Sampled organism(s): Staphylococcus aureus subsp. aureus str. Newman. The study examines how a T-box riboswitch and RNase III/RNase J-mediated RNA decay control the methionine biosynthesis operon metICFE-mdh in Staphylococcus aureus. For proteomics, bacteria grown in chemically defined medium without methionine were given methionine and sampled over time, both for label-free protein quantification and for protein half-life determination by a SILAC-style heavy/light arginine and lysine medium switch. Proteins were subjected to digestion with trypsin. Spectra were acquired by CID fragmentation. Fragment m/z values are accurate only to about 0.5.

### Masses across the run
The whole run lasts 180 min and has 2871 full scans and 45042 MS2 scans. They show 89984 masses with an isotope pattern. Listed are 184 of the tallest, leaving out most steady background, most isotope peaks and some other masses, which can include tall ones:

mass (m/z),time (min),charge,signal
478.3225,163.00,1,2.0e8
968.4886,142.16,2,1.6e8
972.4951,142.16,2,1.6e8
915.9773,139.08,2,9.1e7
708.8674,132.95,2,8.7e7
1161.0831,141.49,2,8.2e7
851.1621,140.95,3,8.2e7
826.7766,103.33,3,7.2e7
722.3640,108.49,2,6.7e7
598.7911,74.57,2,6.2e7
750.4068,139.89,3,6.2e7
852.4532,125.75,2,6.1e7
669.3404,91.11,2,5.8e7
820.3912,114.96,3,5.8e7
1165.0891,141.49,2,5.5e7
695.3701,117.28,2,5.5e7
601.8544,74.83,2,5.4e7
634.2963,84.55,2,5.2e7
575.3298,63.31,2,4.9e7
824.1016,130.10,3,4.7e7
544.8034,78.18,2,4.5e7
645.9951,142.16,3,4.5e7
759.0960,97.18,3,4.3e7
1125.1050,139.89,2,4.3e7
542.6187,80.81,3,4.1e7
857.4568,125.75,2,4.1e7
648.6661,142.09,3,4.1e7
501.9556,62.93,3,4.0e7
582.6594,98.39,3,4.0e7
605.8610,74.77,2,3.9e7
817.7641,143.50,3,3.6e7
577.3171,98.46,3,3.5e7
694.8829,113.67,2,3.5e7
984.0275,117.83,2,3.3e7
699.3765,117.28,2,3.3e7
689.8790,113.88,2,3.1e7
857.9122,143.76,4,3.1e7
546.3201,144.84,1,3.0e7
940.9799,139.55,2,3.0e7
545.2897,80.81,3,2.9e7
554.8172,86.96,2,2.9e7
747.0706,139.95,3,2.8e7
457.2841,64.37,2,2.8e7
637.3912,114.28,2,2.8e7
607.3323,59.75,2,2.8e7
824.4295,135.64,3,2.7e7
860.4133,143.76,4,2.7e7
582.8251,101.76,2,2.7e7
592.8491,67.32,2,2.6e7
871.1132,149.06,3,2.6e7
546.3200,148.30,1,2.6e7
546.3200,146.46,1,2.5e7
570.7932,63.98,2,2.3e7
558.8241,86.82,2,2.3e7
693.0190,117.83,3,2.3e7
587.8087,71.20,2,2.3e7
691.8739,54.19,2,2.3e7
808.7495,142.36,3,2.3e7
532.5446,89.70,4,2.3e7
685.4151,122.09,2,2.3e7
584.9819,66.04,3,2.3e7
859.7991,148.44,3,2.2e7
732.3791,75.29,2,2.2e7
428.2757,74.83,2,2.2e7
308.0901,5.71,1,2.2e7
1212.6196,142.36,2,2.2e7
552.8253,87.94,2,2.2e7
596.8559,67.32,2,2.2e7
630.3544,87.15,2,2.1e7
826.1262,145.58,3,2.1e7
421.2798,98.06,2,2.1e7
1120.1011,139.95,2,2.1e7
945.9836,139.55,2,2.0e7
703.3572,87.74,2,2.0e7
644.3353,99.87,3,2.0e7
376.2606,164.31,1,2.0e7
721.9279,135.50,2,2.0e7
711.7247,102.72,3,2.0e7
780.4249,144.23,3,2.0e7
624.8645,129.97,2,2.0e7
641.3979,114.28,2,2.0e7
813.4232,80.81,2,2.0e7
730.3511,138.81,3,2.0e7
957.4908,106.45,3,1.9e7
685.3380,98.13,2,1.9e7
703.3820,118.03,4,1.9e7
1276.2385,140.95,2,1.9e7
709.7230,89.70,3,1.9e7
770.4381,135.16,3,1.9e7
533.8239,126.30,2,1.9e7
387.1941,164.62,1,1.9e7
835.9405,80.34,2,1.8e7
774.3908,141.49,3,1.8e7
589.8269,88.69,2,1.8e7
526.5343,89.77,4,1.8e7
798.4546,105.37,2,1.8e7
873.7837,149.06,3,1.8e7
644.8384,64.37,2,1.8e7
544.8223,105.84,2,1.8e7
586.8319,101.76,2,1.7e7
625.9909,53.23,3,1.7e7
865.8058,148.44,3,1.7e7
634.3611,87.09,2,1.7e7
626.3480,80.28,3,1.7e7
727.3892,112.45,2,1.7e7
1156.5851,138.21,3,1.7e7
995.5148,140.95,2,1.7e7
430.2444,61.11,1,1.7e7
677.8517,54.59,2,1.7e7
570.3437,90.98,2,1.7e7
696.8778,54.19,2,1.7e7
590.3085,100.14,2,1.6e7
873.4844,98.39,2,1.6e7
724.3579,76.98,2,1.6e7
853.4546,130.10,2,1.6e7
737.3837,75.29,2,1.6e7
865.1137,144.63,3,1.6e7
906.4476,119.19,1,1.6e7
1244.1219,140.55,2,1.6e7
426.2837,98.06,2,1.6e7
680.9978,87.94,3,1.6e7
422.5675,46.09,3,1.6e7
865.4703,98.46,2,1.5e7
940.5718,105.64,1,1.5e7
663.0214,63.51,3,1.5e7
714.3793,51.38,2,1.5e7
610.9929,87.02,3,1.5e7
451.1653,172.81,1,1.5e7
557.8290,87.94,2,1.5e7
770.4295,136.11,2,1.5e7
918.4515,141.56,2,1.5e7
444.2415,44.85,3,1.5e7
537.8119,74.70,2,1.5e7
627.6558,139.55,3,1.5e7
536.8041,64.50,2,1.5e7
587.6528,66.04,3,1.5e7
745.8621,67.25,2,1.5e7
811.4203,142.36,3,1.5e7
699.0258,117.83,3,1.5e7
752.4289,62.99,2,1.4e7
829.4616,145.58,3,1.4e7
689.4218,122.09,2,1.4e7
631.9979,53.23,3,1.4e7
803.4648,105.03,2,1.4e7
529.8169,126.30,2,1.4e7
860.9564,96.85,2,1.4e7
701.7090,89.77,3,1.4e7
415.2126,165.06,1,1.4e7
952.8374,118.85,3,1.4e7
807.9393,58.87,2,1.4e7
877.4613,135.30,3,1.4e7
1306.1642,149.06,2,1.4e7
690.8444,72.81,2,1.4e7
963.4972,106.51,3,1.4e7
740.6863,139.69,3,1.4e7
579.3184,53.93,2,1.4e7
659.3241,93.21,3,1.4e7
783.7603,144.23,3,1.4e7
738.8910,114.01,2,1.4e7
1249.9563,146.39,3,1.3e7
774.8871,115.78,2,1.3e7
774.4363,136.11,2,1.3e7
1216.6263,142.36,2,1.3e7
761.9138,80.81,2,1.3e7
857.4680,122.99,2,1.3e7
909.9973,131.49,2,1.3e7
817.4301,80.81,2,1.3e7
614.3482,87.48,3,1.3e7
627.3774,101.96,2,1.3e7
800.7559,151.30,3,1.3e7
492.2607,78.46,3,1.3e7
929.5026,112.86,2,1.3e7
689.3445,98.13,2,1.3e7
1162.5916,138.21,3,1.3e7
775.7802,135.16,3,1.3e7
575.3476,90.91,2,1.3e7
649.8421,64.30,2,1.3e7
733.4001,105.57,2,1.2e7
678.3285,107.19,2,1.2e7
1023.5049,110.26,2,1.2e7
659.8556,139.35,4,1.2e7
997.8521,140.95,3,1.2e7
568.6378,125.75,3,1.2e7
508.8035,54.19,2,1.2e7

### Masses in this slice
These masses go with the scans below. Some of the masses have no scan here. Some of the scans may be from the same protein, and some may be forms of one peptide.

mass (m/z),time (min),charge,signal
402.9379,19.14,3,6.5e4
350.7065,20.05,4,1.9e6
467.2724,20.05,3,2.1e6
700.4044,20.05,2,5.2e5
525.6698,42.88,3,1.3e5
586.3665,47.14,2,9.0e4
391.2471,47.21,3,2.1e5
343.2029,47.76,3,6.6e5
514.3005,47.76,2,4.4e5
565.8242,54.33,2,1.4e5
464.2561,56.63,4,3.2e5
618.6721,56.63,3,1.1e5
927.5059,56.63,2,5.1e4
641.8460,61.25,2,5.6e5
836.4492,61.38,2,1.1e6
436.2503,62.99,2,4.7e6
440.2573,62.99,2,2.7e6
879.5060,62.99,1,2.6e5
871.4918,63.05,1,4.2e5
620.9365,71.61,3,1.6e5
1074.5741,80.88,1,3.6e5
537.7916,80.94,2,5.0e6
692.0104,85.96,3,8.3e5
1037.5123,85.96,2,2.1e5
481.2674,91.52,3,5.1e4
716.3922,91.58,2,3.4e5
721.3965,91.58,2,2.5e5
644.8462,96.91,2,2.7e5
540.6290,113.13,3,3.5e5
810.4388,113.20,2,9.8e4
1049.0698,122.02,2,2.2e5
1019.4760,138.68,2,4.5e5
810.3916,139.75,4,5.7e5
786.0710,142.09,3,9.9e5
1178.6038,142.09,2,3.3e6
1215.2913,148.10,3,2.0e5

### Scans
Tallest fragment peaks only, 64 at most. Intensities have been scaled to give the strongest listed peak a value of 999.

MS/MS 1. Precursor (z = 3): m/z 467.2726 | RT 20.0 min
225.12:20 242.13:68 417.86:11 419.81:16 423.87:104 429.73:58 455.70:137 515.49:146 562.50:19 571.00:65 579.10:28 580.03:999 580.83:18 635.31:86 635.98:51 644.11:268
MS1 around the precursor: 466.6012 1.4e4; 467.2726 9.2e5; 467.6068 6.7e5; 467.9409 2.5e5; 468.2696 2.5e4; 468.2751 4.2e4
Peak labels: 515.49 [y9^2]; 580.03 [y10^2]; 644.11 [y11^2]; 429.73 [y11^3]; 242.13 [b2]; 455.70 [y8-H2O^2]; 571.00 [y10-H2O^2]; 225.12 [b2-NH3]; 635.31 [y11-NH3^2 or y11-H2O^2]
Proposed sequence: IQETRPLSATKR (probable)
From: Small ribosomal subunit protein uS17 (rpsQ, A6QJ83)

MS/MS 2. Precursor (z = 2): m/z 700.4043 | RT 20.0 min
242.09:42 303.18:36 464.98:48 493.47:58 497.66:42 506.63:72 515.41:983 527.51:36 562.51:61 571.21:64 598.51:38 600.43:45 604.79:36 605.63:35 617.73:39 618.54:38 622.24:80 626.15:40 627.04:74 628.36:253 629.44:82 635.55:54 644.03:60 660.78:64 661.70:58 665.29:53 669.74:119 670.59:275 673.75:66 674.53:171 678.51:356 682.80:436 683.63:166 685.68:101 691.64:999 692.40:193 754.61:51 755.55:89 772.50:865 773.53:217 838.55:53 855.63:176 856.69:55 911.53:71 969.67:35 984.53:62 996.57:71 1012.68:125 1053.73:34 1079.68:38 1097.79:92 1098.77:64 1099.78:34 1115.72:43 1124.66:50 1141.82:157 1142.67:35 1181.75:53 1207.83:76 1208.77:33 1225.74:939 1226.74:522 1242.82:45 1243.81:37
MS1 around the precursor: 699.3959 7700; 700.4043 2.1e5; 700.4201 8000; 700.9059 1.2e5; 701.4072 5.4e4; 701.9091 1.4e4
The same neutral mass as scan 1, at another charge and at about the same time. Shared peaks include that scan's b2, y9^2 and y11^2.
Peak labels: 303.18 [y2]; 562.51 [y5]; 772.50 [y7]; 464.98 [y8^2]; 515.41 [y9^2]; 644.03 [y11^2]; 242.09 [b2]; 628.36 [b5]; 838.55 [b7]; 996.57 [b9]; 1097.79 [b10]; 1225.74 [b11]; 754.61 [y7-H2O]; 755.55 [y7-NH3]; 911.53 [y8-NH3]; 1012.68 [y9-NH3]; 1079.68 [b10-H2O]; 1207.83 [b11-H2O]; 600.43 [a5]; 691.64 [precursor-H2O^2]; 629.44 [b5 13C]; 773.53 [y7 13C]; 1098.77 [b10 13C]; 1226.74 [b11 13C]
Proposed sequence: IQETRPLSATKR (secure)
From: Small ribosomal subunit protein uS17 (rpsQ, A6QJ83)

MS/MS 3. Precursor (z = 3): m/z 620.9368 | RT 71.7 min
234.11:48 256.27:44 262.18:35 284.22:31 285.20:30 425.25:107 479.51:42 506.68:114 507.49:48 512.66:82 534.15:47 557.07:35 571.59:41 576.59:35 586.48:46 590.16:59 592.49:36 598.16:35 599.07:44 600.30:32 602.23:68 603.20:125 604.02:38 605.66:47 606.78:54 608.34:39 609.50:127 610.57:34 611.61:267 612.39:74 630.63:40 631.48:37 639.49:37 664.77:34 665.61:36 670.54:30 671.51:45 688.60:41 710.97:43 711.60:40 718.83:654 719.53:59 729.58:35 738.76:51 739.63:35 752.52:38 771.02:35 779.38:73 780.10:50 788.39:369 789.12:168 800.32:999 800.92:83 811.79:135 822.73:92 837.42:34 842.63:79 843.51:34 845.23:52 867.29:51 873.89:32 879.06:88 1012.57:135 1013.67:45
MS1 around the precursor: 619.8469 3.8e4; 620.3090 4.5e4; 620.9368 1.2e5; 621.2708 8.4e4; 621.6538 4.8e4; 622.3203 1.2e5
Peak labels: 512.66 [y7^2]; 718.83 [y11^2]; 800.32 [y12^2]; 873.89 [y13^2]; 262.18 [b2]; 425.25 [b3]; 837.42 [b7]; 234.11 [a2]
Proposed sequence: NFYPAEDYHQDYYK[+8.0142] (favoured)
From: Peptide methionine sulfoxide reductase MsrA 2 (msrA2, P65445), if the peptide is right

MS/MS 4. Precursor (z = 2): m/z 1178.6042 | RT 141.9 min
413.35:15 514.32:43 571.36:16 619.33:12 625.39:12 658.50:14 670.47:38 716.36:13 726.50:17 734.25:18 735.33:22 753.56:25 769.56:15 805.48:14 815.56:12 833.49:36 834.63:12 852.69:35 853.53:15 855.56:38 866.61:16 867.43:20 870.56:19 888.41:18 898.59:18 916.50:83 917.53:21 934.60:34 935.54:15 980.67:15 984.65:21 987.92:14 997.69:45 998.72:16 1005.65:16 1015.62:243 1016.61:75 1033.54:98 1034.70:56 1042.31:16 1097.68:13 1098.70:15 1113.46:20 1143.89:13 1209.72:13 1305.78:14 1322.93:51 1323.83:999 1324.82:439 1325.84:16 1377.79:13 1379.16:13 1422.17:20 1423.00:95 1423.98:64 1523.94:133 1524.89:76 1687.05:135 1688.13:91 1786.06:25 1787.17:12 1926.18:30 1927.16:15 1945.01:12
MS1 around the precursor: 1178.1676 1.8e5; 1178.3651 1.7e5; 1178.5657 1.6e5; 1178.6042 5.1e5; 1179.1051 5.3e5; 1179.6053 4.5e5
Peak labels: 413.35 [y3]; 514.32 [y4]; 726.50 [y6]; 855.56 [y7]; 984.65 [y8]; 1097.68 [y9]; 1323.83 [y11]; 1423.00 [y12]; 1523.94 [y13]; 1687.05 [y14]; 1786.06 [y15]; 670.47 [b7]; 833.49 [b8]; 934.60 [b9]; 1033.54 [b10]; 753.56 [y13-H2O^2]; 916.50 [b9-H2O]; 1015.62 [b10-H2O]; 1926.18 [b18-H2O]; 834.63 [b8 13C]; 935.54 [b9 13C]; 1034.70 [b10 13C]; 1324.82 [y11 13C]; 1423.98 [y12 13C]; 1524.89 [y13 13C]; 1688.13 [y14 13C]; 1787.17 [y15 13C]; 1927.16 [b18-H2O 13C]
Proposed sequence: VGGELDVYTVPELEEVLTPMR[+10.0083] (secure)
From: Anti-sigma-B factor antagonist (rsbV, P66837)

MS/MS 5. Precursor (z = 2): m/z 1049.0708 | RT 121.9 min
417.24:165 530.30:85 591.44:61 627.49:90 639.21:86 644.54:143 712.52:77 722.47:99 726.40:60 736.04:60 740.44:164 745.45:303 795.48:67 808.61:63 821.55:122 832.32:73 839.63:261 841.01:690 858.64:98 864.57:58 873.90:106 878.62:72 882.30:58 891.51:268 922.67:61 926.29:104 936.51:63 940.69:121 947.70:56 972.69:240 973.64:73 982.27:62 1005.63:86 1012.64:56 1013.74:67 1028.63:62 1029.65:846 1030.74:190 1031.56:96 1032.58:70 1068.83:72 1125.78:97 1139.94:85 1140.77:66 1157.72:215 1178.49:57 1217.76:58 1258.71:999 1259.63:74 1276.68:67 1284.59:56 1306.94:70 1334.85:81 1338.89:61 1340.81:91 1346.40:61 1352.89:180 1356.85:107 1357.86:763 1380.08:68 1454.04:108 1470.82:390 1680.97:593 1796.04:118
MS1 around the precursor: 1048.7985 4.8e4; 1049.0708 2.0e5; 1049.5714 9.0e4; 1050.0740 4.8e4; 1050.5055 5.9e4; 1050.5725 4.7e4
Peak labels: 530.30 [y4]; 644.54 [y5]; 745.45 [y6]; 858.64 [y7]; 972.69 [y8]; 1029.65 [y9]; 1157.72 [y10]; 1258.71 [y11]; 1357.86 [y12]; 1470.82 [y13]; 736.04 [y13^2]; 841.01 [y15^2]; 891.51 [y16^2]; 1005.63 [y18^2]; 627.49 [b6]; 740.44 [b7]; 839.63 [b8]; 940.69 [b9]; 1068.83 [b10]; 1125.78 [b11]; 1352.89 [b13]; 1454.04 [b14]; 1796.04 [b17]; 1012.64 [y9-NH3]; 1340.81 [y12-NH3]; 722.47 [b7-H2O]; 821.55 [b8-H2O]; 922.67 [b9-H2O]; 1334.85 [b13-H2O]; 712.52 [a7]; 417.24 [y3 or b4]; 1680.97 [y15 or b16]; 973.64 [y8 13C]; 1030.74 [y9 13C]; 1259.63 [y11 13C]
Proposed sequence: SDITPIIVTQGNITNLDFK[+8.0142] (secure)
From: PTS system glucose-specific EIICBA component (ptsG, A6QDH3)

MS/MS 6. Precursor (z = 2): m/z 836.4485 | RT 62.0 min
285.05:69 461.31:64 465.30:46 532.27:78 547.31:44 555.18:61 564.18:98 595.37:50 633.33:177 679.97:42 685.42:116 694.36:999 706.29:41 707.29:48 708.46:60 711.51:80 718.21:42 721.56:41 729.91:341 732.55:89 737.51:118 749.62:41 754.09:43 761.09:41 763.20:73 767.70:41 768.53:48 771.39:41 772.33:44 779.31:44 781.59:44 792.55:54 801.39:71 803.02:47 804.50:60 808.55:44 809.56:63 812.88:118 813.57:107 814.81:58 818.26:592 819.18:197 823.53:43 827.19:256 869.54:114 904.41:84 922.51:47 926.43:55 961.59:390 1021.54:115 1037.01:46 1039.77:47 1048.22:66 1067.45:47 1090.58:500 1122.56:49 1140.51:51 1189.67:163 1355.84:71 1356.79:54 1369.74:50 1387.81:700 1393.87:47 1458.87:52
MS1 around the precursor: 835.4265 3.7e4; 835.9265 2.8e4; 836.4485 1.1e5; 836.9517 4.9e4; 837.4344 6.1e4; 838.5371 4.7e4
Peak labels: 461.31 [y4]; 532.27 [y5]; 633.33 [y6]; 732.55 [y7]; 904.41 [y9]; 961.59 [y10]; 1090.58 [y11]; 1189.67 [y12]; 595.37 [y12^2]; 1387.81 [y14]; 694.36 [y14^2]; 1458.87 [y15]; 729.91 [y15^2]; 285.05 [b3]; 711.51 [b7]; 768.53 [b8]; 1140.51 [b12]; 1369.74 [y14-H2O]; 685.42 [y14-H2O^2]; 465.30 [b5-H2O]; 564.18 [b6-H2O]; 922.51 [b10-H2O]; 1021.54 [b11-H2O]; 1122.56 [b12-H2O]; 1393.87 [b15-H2O]; 827.19 [precursor-H2O^2]
Proposed sequence: [+57.0215]-VGAPTVEGATVTATVNK (favoured)
From: Large ribosomal subunit protein bL21 (rplU, A6QHI9), if the peptide is right

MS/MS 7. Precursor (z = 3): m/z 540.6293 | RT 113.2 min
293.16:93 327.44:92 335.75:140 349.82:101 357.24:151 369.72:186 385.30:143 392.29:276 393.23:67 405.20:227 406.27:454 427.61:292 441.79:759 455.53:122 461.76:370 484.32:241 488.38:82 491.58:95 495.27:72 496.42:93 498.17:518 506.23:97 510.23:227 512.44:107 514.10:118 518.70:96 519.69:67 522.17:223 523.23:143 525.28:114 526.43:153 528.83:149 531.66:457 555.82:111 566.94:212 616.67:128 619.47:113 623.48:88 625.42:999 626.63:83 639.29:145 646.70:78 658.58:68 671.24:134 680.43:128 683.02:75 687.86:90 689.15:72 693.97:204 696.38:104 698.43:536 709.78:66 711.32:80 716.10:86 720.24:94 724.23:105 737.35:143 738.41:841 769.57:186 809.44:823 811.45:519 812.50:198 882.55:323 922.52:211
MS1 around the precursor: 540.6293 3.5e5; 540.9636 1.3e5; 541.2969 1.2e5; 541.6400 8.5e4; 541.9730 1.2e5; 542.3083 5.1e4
Peak labels: 510.23 [y4]; 625.42 [y5]; 738.41 [y6]; 369.72 [y6^2]; 809.44 [y7]; 405.20 [y7^2]; 922.52 [y8]; 461.76 [y8^2]; 566.94 [y10^2]; 623.48 [y11^2]; 488.38 [b4]; 293.16 [b5^2]; 698.43 [b6]; 349.82 [b6^2]; 811.45 [b7]; 406.27 [b7^2]; 882.55 [b8]; 441.79 [b8^2]; 498.17 [b9^2]; 555.82 [b10^2]; 693.97 [b12^2]; 737.35 [b13^2]; 357.24 [b3-H2O]; 680.43 [b6-H2O]; 812.50 [b7 13C]
Proposed sequence: MKDLPIIALDFESK (secure)
From: Orotidine 5'-phosphate decarboxylase (pyrF, A6QGA5)

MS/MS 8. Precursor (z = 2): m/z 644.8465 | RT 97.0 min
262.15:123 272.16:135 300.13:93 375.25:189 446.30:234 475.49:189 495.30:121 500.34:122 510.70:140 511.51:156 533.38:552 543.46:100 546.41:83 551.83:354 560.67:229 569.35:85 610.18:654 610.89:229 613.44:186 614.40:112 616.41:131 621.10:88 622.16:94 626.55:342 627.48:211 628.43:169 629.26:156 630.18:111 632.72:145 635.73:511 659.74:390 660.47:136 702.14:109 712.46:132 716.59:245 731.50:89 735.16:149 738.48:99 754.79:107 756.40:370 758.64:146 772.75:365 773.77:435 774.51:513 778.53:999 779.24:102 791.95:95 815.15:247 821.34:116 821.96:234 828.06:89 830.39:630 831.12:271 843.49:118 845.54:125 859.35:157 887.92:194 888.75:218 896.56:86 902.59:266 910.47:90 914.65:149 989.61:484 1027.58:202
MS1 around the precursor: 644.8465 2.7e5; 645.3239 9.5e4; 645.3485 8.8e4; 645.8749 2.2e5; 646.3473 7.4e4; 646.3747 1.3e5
Peak labels: 262.15 [y2]; 375.25 [y3]; 446.30 [y4]; 533.38 [y5]; 774.51 [y7]; 902.59 [y8]; 989.61 [y9]; 495.30 [y9^2]; 551.83 [y10^2]; 300.13 [b3]; 756.40 [b7]; 843.49 [b8]; 914.65 [b9]; 1027.58 [b10]; 738.48 [b7-H2O]; 896.56 [b9-H2O]; 272.16 [a3]; 635.73 [precursor-H2O^2]
Proposed sequence: DALSQQLSALSR (secure)
From: Type VII secretion system accessory factor EsaA (esaA, P0C049)

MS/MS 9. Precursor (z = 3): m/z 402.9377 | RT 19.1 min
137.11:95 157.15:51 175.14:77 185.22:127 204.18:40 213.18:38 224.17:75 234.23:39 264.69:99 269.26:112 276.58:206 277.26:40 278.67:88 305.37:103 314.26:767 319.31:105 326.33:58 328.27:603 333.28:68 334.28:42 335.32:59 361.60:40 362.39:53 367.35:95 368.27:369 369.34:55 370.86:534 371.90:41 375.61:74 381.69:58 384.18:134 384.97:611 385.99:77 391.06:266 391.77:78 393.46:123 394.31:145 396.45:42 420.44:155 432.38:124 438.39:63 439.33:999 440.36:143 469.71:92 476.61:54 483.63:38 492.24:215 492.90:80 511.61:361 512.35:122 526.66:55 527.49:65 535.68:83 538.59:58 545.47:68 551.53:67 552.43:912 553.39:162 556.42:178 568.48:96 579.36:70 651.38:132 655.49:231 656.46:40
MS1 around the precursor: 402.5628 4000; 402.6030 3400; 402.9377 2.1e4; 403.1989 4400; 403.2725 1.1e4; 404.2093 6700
Peak labels: 269.26 [y2]; 368.27 [y3]; 439.33 [y4]; 552.43 [y5]; 276.58 [y5^2]; 651.38 [y6]; 326.33 [y6^2]; 492.24 [y9^2]; 224.17 [b2]; 556.42 [b5]; 278.67 [b5^2]; 655.49 [b6]; 328.27 [b6^2]; 384.97 [b7^2]; 420.44 [b8^2]; 469.71 [b9^2]; 137.11 [y1-H2O]; 319.31 [b6-H2O^2]; 369.34 [y3 13C]; 553.39 [y5 13C]; 656.46 [b6 13C]
Proposed sequence: SK[+8.0142]K[+8.0142]PVVLAVNK[+8.0142] (secure)
From: GTPase Der (der, A6QH24)

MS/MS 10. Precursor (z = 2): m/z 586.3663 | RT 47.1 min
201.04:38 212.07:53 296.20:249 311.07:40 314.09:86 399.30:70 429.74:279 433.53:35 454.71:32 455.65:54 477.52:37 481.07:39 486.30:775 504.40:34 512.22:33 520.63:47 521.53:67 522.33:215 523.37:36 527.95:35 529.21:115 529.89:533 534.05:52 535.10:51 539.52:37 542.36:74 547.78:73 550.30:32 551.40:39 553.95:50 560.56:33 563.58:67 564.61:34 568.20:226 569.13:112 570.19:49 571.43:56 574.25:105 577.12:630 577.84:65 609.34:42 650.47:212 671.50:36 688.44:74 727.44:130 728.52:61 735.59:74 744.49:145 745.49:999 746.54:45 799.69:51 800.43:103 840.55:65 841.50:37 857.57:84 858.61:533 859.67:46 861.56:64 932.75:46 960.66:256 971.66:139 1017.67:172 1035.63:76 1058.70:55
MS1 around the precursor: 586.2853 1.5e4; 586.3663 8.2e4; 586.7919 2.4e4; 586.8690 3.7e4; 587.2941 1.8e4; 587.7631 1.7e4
Peak labels: 212.07 [y2]; 522.33 [y5]; 688.44 [y6]; 745.49 [y7]; 858.61 [y8]; 429.74 [y8^2]; 971.66 [y9]; 486.30 [y9^2]; 1058.70 [y10]; 529.89 [y10^2]; 314.09 [b3]; 650.47 [b6]; 861.56 [b8]; 960.66 [b9]; 1017.67 [b10]; 671.50 [y6-NH3]; 727.44 [y7-H2O]; 840.55 [y8-H2O]; 296.20 [b3-H2O]; 399.30 [a4]; 577.12 [precursor-H2O^2]; 523.37 [y5 13C]; 746.54 [y7 13C]; 859.67 [y8 13C]
Proposed sequence: LSIIGR[+10.0083]PNVGK[+8.0142] (secure)
From: GTPase Der (der, A6QH24)

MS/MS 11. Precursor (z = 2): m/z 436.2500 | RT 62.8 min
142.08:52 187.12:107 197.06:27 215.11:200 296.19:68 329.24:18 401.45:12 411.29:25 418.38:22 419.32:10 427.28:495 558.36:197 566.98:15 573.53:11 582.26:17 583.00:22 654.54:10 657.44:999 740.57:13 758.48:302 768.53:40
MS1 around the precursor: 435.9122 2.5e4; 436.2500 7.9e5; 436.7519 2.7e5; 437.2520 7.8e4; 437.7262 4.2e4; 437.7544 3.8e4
Peak labels: 411.29 [y3]; 558.36 [y4]; 657.44 [y5]; 758.48 [y6]; 215.11 [b2]; 197.06 [b2-H2O]; 296.19 [b3-H2O]; 187.12 [a2]; 427.28 [precursor-H2O^2]
Proposed sequence: ITVFTYK (secure)
From: Large ribosomal subunit protein bL21 (rplU, A6QHI9)

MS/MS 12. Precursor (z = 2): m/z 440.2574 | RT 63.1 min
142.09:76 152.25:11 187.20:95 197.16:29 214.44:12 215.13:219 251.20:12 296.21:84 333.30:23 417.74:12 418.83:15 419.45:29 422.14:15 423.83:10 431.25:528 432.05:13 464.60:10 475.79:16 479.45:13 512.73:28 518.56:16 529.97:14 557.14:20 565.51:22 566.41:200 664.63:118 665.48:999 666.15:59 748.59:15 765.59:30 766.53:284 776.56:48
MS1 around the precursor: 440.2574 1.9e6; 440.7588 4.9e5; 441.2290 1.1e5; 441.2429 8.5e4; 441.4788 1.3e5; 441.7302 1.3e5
Against scan 11, this peptide measures about 8.01 Da heavier. Recurring here: scan 11's b2. Shifted by that mass: that scan's y3 to 419.45, y4 to 566.41, y5 to 665.48, y6 to 766.53.
Peak labels: 419.45 [y3]; 566.41 [y4]; 665.48 [y5]; 333.30 [y5^2]; 766.53 [y6]; 215.13 [b2]; 197.16 [b2-H2O]; 296.21 [b3-H2O]; 187.20 [a2]; 431.25 [precursor-H2O^2]
Proposed sequence: ITVFTYK[+8.0142] (secure)
From: Large ribosomal subunit protein bL21 (rplU, A6QHI9)

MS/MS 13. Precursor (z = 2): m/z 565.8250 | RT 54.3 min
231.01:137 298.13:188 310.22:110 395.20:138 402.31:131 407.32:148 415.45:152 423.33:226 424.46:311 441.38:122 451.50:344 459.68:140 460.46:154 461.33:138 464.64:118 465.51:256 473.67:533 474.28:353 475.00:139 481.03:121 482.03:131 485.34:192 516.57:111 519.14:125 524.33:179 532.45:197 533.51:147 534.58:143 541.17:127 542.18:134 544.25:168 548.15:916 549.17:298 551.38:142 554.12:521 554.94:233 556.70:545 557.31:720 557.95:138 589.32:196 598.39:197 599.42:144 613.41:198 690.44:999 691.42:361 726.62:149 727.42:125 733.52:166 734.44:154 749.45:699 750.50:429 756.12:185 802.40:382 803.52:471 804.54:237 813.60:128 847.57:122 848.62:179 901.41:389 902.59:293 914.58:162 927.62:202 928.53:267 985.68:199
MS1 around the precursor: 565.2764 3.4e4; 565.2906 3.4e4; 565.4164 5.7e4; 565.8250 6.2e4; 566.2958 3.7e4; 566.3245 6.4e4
Peak labels: 589.32 [y6]; 690.44 [y7]; 803.52 [y8]; 402.31 [y8^2]; 441.38 [b4]; 542.18 [b5]; 927.62 [b9]; 310.22 [b3-H2O]; 423.33 [b4-H2O]; 524.33 [b5-H2O]; 557.31 [precursor-H2O^2]; 691.42 [y7 13C]; 804.54 [y8 13C]
Proposed sequence: EVVITQSGIGK (secure)
From: 5'-methylthioadenosine/S-adenosylhomocysteine nucleosidase (mtnN, A6QHE1)

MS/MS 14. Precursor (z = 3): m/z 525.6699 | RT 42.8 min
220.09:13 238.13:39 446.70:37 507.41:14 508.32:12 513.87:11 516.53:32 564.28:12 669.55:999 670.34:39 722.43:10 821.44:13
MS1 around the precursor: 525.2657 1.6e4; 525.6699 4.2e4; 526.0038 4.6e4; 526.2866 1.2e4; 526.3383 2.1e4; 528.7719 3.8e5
Peak labels: 669.55 [y13^2]; 446.70 [y13^3]; 238.13 [b2]
Proposed sequence: TK[+8.0142]PIVAIVGR[+10.0083]PNVGK[+8.0142] (uncertain)
From: GTPase Der (der, A6QH24), if the peptide is right

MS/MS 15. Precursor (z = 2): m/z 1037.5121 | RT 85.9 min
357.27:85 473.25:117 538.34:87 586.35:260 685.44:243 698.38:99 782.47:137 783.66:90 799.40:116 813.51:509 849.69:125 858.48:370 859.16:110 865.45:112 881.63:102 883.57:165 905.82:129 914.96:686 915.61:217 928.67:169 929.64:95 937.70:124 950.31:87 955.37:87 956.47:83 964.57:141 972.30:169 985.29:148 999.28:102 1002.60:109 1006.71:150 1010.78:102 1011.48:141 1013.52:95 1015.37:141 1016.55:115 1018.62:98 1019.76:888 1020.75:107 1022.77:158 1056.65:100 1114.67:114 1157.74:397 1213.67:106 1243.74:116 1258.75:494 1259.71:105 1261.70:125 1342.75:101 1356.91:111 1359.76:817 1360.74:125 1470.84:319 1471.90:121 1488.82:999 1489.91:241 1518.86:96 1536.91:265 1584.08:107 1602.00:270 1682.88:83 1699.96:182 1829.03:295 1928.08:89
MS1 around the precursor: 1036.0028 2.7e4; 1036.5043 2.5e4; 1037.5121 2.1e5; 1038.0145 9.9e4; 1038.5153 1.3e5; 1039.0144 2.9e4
Peak labels: 538.34 [y4]; 685.44 [y5]; 813.51 [y6]; 928.67 [y7]; 1056.65 [y8]; 1157.74 [y9]; 1258.75 [y10]; 1359.76 [y11]; 1488.82 [y12]; 1602.00 [y13]; 858.48 [y14^2]; 972.30 [y16^2]; 473.25 [b4]; 586.35 [b5]; 1018.62 [b9]; 1261.70 [b11]; 1536.91 [b13]; 1699.96 [b14]; 1928.08 [b16]; 964.57 [b16^2]; 357.27 [y3-H2O]; 1342.75 [y11-NH3]; 849.69 [y14-H2O^2]; 698.38 [b6-NH3]; 799.40 [b7-NH3]; 1243.74 [b11-H2O]; 1518.86 [b13-H2O]; 1682.88 [b14-NH3]; 914.96 [y15^2 or b15^2]; 1829.03 [y15 or b15]; 929.64 [y7 13C]; 1259.71 [y10 13C]; 1360.74 [y11 13C]; 1489.91 [y12 13C]
Proposed sequence: MNLNIETTTQDKFYEVK (secure)
From: Anti-sigma-B factor antagonist (rsbV, P66837)

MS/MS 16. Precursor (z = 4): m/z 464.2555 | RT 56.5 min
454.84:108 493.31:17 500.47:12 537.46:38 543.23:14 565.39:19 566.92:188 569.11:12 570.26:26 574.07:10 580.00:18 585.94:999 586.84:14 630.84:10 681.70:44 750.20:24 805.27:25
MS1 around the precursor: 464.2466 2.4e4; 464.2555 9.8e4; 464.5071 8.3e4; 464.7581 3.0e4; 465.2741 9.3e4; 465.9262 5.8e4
Peak labels: 681.70 [y11^2]; 454.84 [y11^3]; 750.20 [y12^2]; 566.92 [y14^3]; 585.94 [y15^3]; 570.26 [b15^3]
Proposed sequence: VGAQHPQYVVRPFIDK (probable)
From: N-acetylglucosamine-6-phosphate deacetylase (nagA, A0A0H3K7G5)

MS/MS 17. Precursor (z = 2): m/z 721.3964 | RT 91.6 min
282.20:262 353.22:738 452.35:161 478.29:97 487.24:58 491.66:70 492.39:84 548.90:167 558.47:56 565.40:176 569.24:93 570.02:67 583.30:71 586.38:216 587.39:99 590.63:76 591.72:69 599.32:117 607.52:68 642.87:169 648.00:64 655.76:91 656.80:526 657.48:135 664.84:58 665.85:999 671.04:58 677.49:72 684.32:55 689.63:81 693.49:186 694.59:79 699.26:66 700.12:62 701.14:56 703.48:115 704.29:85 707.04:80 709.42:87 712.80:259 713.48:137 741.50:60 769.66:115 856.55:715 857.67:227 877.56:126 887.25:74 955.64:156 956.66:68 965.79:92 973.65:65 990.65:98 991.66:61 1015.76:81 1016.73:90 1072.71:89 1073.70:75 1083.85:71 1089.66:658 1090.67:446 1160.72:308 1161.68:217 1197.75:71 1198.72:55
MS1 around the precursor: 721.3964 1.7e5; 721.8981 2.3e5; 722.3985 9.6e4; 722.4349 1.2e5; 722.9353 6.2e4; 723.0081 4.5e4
Peak labels: 282.20 [y2]; 353.22 [y3]; 452.35 [y4]; 565.40 [y5]; 693.49 [y6]; 856.55 [y7]; 955.64 [y8]; 478.29 [y8^2]; 1197.75 [y10]; 599.32 [y10^2]; 487.24 [b4]; 586.38 [b5]; 877.56 [b7]; 990.65 [b8]; 1089.66 [b9]; 1160.72 [b10]; 569.24 [b5-NH3]; 973.65 [b8-NH3]; 1072.71 [b9-NH3]; 558.47 [a5]; 587.39 [b5 13C]; 694.59 [y6 13C]; 857.67 [y7 13C]; 956.66 [y8 13C]; 991.66 [b8 13C]; 1073.70 [b9-NH3 13C]; 1090.67 [b9 13C]; 1161.68 [b10 13C]; 1198.72 [y10 13C]
Proposed sequence: MINQVYQLVAPR[+10.0083] (secure)
From: Ribulose-5-phosphate reductase (tarJ, A0A0H3K5U9)

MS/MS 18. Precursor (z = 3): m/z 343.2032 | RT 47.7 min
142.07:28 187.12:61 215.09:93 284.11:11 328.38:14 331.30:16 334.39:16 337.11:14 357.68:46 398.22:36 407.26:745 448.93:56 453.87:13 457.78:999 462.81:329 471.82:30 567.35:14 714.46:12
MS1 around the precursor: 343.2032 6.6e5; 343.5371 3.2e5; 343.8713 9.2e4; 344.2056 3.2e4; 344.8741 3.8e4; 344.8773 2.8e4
Relative to scan 11, this peptide measures about 156.10 Da heavier. Shared peaks include that scan's b2. Moved by the same mass: scan 11's y3 to 567.35 (y4 here), y4 to 714.46 (y5 here).
Peak labels: 567.35 [y4]; 714.46 [y5]; 357.68 [y5^2]; 407.26 [y6^2]; 457.78 [y7^2]; 215.09 [b2]; 398.22 [y6-H2O^2]; 448.93 [y7-H2O^2]; 187.12 [a2]
Proposed sequence: ITVFTYKR (secure)
From: Large ribosomal subunit protein bL21 (rplU, A6QHI9)

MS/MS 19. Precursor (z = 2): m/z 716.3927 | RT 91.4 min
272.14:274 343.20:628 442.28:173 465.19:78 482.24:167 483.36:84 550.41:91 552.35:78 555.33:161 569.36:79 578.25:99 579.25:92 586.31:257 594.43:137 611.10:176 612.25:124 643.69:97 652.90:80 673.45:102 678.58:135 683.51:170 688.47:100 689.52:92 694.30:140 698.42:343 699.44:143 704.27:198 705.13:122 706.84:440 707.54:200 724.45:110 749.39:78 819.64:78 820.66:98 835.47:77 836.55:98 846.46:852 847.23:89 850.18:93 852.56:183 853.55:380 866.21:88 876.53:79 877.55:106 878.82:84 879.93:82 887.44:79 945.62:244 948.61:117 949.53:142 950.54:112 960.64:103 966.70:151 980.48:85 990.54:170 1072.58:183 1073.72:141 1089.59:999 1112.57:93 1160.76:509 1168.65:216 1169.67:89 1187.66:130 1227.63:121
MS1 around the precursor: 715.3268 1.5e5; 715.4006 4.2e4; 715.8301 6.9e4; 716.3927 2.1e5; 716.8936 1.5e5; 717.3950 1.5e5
Relative to scan 17, this peptide measures about 10.01 Da lighter. Shared peaks include scan 17's b5, b7, b8, b9 and b10. Moved by the same mass: scan 17's y2 to 272.14, y3 to 343.20, y4 to 442.28, y5 to 555.33, y6 to 683.51.
Peak labels: 272.14 [y2]; 343.20 [y3]; 442.28 [y4]; 555.33 [y5]; 683.51 [y6]; 846.46 [y7]; 945.62 [y8]; 1187.66 [y10]; 594.43 [y10^2]; 586.31 [b5]; 749.39 [b6]; 877.55 [b7]; 990.54 [b8]; 1089.59 [b9]; 1160.76 [b10]; 569.36 [b5-NH3]; 1072.58 [b9-NH3]; 707.54 [precursor-H2O^2]
Proposed sequence: MINQVYQLVAPR (secure)
From: Ribulose-5-phosphate reductase (tarJ, A0A0H3K5U9)

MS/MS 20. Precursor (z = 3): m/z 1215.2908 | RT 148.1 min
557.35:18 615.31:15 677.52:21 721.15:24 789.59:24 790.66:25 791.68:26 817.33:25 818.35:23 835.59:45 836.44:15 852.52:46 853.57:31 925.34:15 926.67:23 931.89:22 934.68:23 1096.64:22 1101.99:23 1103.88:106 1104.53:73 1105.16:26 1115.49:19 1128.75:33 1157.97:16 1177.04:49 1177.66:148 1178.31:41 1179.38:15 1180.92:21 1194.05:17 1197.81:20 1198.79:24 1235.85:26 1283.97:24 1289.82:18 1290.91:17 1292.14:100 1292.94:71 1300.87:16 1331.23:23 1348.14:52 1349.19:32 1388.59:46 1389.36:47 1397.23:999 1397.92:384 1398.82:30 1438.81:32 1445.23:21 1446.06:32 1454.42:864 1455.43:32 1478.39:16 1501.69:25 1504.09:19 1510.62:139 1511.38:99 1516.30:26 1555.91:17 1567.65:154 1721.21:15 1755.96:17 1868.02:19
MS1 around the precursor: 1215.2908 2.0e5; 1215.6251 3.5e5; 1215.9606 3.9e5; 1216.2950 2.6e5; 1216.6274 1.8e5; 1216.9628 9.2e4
Peak labels: 789.59 [y7]; 1289.82 [y12]; 1103.88 [y20^2]; 1292.14 [y23^2]; 1348.14 [y24^2]; 1510.62 [y27^2]; 852.52 [b7]; 1438.81 [b12]; 1178.31 [b20^2]; 835.59 [b7-NH3]; 836.44 [b7-NH3 13C]; 853.57 [b7 13C]; 1290.91 [y12 13C]
Proposed sequence: FSNYLLNPINDFPELFTDTLVNSISANKDITK (probable)
From: Type VII secretion system accessory factor EsaA (esaA, P0C049)

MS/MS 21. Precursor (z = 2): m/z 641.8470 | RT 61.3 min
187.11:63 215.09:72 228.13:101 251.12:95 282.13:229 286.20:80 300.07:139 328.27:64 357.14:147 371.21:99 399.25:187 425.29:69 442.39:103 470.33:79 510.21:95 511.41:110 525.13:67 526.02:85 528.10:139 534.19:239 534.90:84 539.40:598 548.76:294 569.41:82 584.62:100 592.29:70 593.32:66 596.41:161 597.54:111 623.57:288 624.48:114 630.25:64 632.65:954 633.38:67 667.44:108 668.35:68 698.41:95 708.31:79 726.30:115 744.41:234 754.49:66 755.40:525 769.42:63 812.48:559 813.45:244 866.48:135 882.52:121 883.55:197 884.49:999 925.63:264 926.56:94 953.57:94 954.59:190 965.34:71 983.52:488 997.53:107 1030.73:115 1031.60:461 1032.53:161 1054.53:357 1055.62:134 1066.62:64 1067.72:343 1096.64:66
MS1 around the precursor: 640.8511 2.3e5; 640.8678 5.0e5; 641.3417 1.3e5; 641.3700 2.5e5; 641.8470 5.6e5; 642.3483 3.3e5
Peak labels: 286.20 [y2]; 442.39 [y4]; 539.40 [y5]; 755.40 [y7]; 884.49 [y8]; 983.52 [y9]; 1096.64 [y10]; 548.76 [y10^2]; 592.29 [y11^2]; 187.11 [b2]; 300.07 [b3]; 399.25 [b4]; 744.41 [b7]; 997.53 [b10]; 425.29 [y4-NH3]; 866.48 [y8-H2O]; 282.13 [b3-H2O]; 510.21 [b5-H2O]; 726.30 [b7-H2O]; 371.21 [a4]; 632.65 [precursor-H2O^2]
Proposed sequence: VSIVEDTPGVTR[+10.0083] (secure)
From: GTPase Der (der, A6QH24)

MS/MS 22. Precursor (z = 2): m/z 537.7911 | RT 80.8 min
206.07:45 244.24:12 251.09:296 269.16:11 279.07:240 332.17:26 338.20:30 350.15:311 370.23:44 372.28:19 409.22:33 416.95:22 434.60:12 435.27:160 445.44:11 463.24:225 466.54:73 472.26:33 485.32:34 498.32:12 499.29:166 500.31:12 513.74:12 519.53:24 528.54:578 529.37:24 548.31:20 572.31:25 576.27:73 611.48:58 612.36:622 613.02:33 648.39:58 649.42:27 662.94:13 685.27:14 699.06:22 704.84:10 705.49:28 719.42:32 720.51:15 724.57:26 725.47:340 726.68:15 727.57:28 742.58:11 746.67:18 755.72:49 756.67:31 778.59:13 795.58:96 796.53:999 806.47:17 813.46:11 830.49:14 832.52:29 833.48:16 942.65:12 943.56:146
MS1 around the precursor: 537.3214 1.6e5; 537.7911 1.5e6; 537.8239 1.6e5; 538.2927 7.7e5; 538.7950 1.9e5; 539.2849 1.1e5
Peak labels: 269.16 [y3]; 370.23 [y4]; 499.29 [y5]; 612.36 [y6]; 725.47 [y7]; 796.53 [y8]; 943.56 [y9]; 472.26 [y9^2]; 279.07 [b2]; 350.15 [b3]; 463.24 [b4]; 576.27 [b5]; 705.49 [b6]; 806.47 [b7]; 332.17 [b3-H2O]; 251.09 [a2]; 435.27 [a4]; 528.54 [precursor-H2O^2]; 500.31 [y5 13C]
Proposed sequence: MFAIIETGGK[+8.0142] (secure)
From: Large ribosomal subunit protein bL21 (rplU, A6QHI9)

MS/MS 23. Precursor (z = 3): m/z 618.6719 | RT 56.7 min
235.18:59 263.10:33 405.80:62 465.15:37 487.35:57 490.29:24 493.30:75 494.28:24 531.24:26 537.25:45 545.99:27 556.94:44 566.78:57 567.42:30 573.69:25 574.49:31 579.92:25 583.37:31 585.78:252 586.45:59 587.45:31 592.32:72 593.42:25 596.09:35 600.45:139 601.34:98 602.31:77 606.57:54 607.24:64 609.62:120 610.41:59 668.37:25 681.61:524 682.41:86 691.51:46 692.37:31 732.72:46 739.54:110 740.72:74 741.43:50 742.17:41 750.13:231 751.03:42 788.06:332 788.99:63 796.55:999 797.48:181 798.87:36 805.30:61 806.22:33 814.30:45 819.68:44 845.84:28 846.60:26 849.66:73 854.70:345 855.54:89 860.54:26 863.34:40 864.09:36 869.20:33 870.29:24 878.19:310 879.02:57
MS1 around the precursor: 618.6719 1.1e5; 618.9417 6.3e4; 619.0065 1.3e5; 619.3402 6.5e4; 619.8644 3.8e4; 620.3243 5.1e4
Same neutral mass as scan 16, in a different charge state and at about the same time. Shared peaks include scan 16's y11^2, y12^2 and y15^3.
Peak labels: 681.61 [y11^2]; 750.13 [y12^2]; 878.19 [y15^2]; 585.78 [y15^3]; 493.30 [b5]; 854.70 [b15^2]; 609.62 [b11-H2O^2]; 788.06 [b14-H2O^2]; 494.28 [b5 13C]
Proposed sequence: VGAQHPQYVVRPFIDK (secure)
From: N-acetylglucosamine-6-phosphate deacetylase (nagA, A0A0H3K7G5)

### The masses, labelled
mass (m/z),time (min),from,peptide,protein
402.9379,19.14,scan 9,SK[+8.0142]K[+8.0142]PVVLAVNK[+8.0142],der
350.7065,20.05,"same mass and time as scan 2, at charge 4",IQETRPLSATKR,rpsQ
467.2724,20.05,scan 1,IQETRPLSATKR,rpsQ
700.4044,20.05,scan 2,IQETRPLSATKR,rpsQ
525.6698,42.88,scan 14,TK[+8.0142]PIVAIVGR[+10.0083]PNVGK[+8.0142] (uncertain),"der, if the peptide is right"
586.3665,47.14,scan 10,LSIIGR[+10.0083]PNVGK[+8.0142],der
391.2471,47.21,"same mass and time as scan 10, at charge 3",LSIIGR[+10.0083]PNVGK[+8.0142],der
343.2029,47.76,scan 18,ITVFTYKR,rplU
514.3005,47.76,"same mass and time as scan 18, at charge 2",ITVFTYKR,rplU
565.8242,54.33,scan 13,EVVITQSGIGK,mtnN
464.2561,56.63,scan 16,VGAQHPQYVVRPFIDK,nagA
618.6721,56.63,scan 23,VGAQHPQYVVRPFIDK,nagA
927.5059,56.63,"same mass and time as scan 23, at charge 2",VGAQHPQYVVRPFIDK,nagA
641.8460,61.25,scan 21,VSIVEDTPGVTR[+10.0083],der
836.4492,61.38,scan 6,[+57.0215]-VGAPTVEGATVTATVNK (uncertain),"rplU, if the peptide is right"
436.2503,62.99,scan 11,ITVFTYK,rplU
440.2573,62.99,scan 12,ITVFTYK[+8.0142],rplU
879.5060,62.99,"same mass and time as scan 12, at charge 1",ITVFTYK[+8.0142],rplU
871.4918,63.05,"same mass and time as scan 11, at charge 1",ITVFTYK,rplU
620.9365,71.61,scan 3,NFYPAEDYHQDYYK[+8.0142] (uncertain),"msrA2, if the peptide is right"
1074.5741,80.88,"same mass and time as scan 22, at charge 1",MFAIIETGGK[+8.0142],rplU
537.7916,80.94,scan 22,MFAIIETGGK[+8.0142],rplU
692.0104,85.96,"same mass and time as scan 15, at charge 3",MNLNIETTTQDKFYEVK,rsbV
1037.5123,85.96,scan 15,MNLNIETTTQDKFYEVK,rsbV
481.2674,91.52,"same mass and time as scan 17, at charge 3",MINQVYQLVAPR[+10.0083],tarJ
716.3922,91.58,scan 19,MINQVYQLVAPR,tarJ
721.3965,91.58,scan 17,MINQVYQLVAPR[+10.0083],tarJ
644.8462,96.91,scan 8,DALSQQLSALSR,esaA
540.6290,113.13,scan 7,MKDLPIIALDFESK,pyrF
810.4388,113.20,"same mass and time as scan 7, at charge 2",MKDLPIIALDFESK,pyrF
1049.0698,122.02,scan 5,SDITPIIVTQGNITNLDFK[+8.0142],ptsG
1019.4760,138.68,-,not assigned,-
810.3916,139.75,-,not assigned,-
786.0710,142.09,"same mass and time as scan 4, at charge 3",VGGELDVYTVPELEEVLTPMR[+10.0083],rsbV
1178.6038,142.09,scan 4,VGGELDVYTVPELEEVLTPMR[+10.0083],rsbV
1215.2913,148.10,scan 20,FSNYLLNPINDFPELFTDTLVNSISANKDITK,esaA

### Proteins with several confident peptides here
- Scans 4 and 15: 2 peptides of Anti-sigma-B factor antagonist (rsbV, P66837). These scans cover residues 1-38 of its 108 residues.
- Scans 8 and 20: 2 peptides of Type VII secretion system accessory factor EsaA (esaA, P0C049). These scans cover residues 193-224 and 578-589 of its 1009 residues.
- Scans 9, 10 and 21: 3 peptides of GTPase Der (der, A6QH24). These scans cover residues 28-39, 110-120 and 178-188 of its 436 residues. Scan 14 may belong here too.
- Scans 11, 12, 18 and 22: 3 peptides of Large ribosomal subunit protein bL21 (rplU, A6QHI9). These scans cover residues 1-10 and 71-78 of its 102 residues. Scan 6 may belong here too.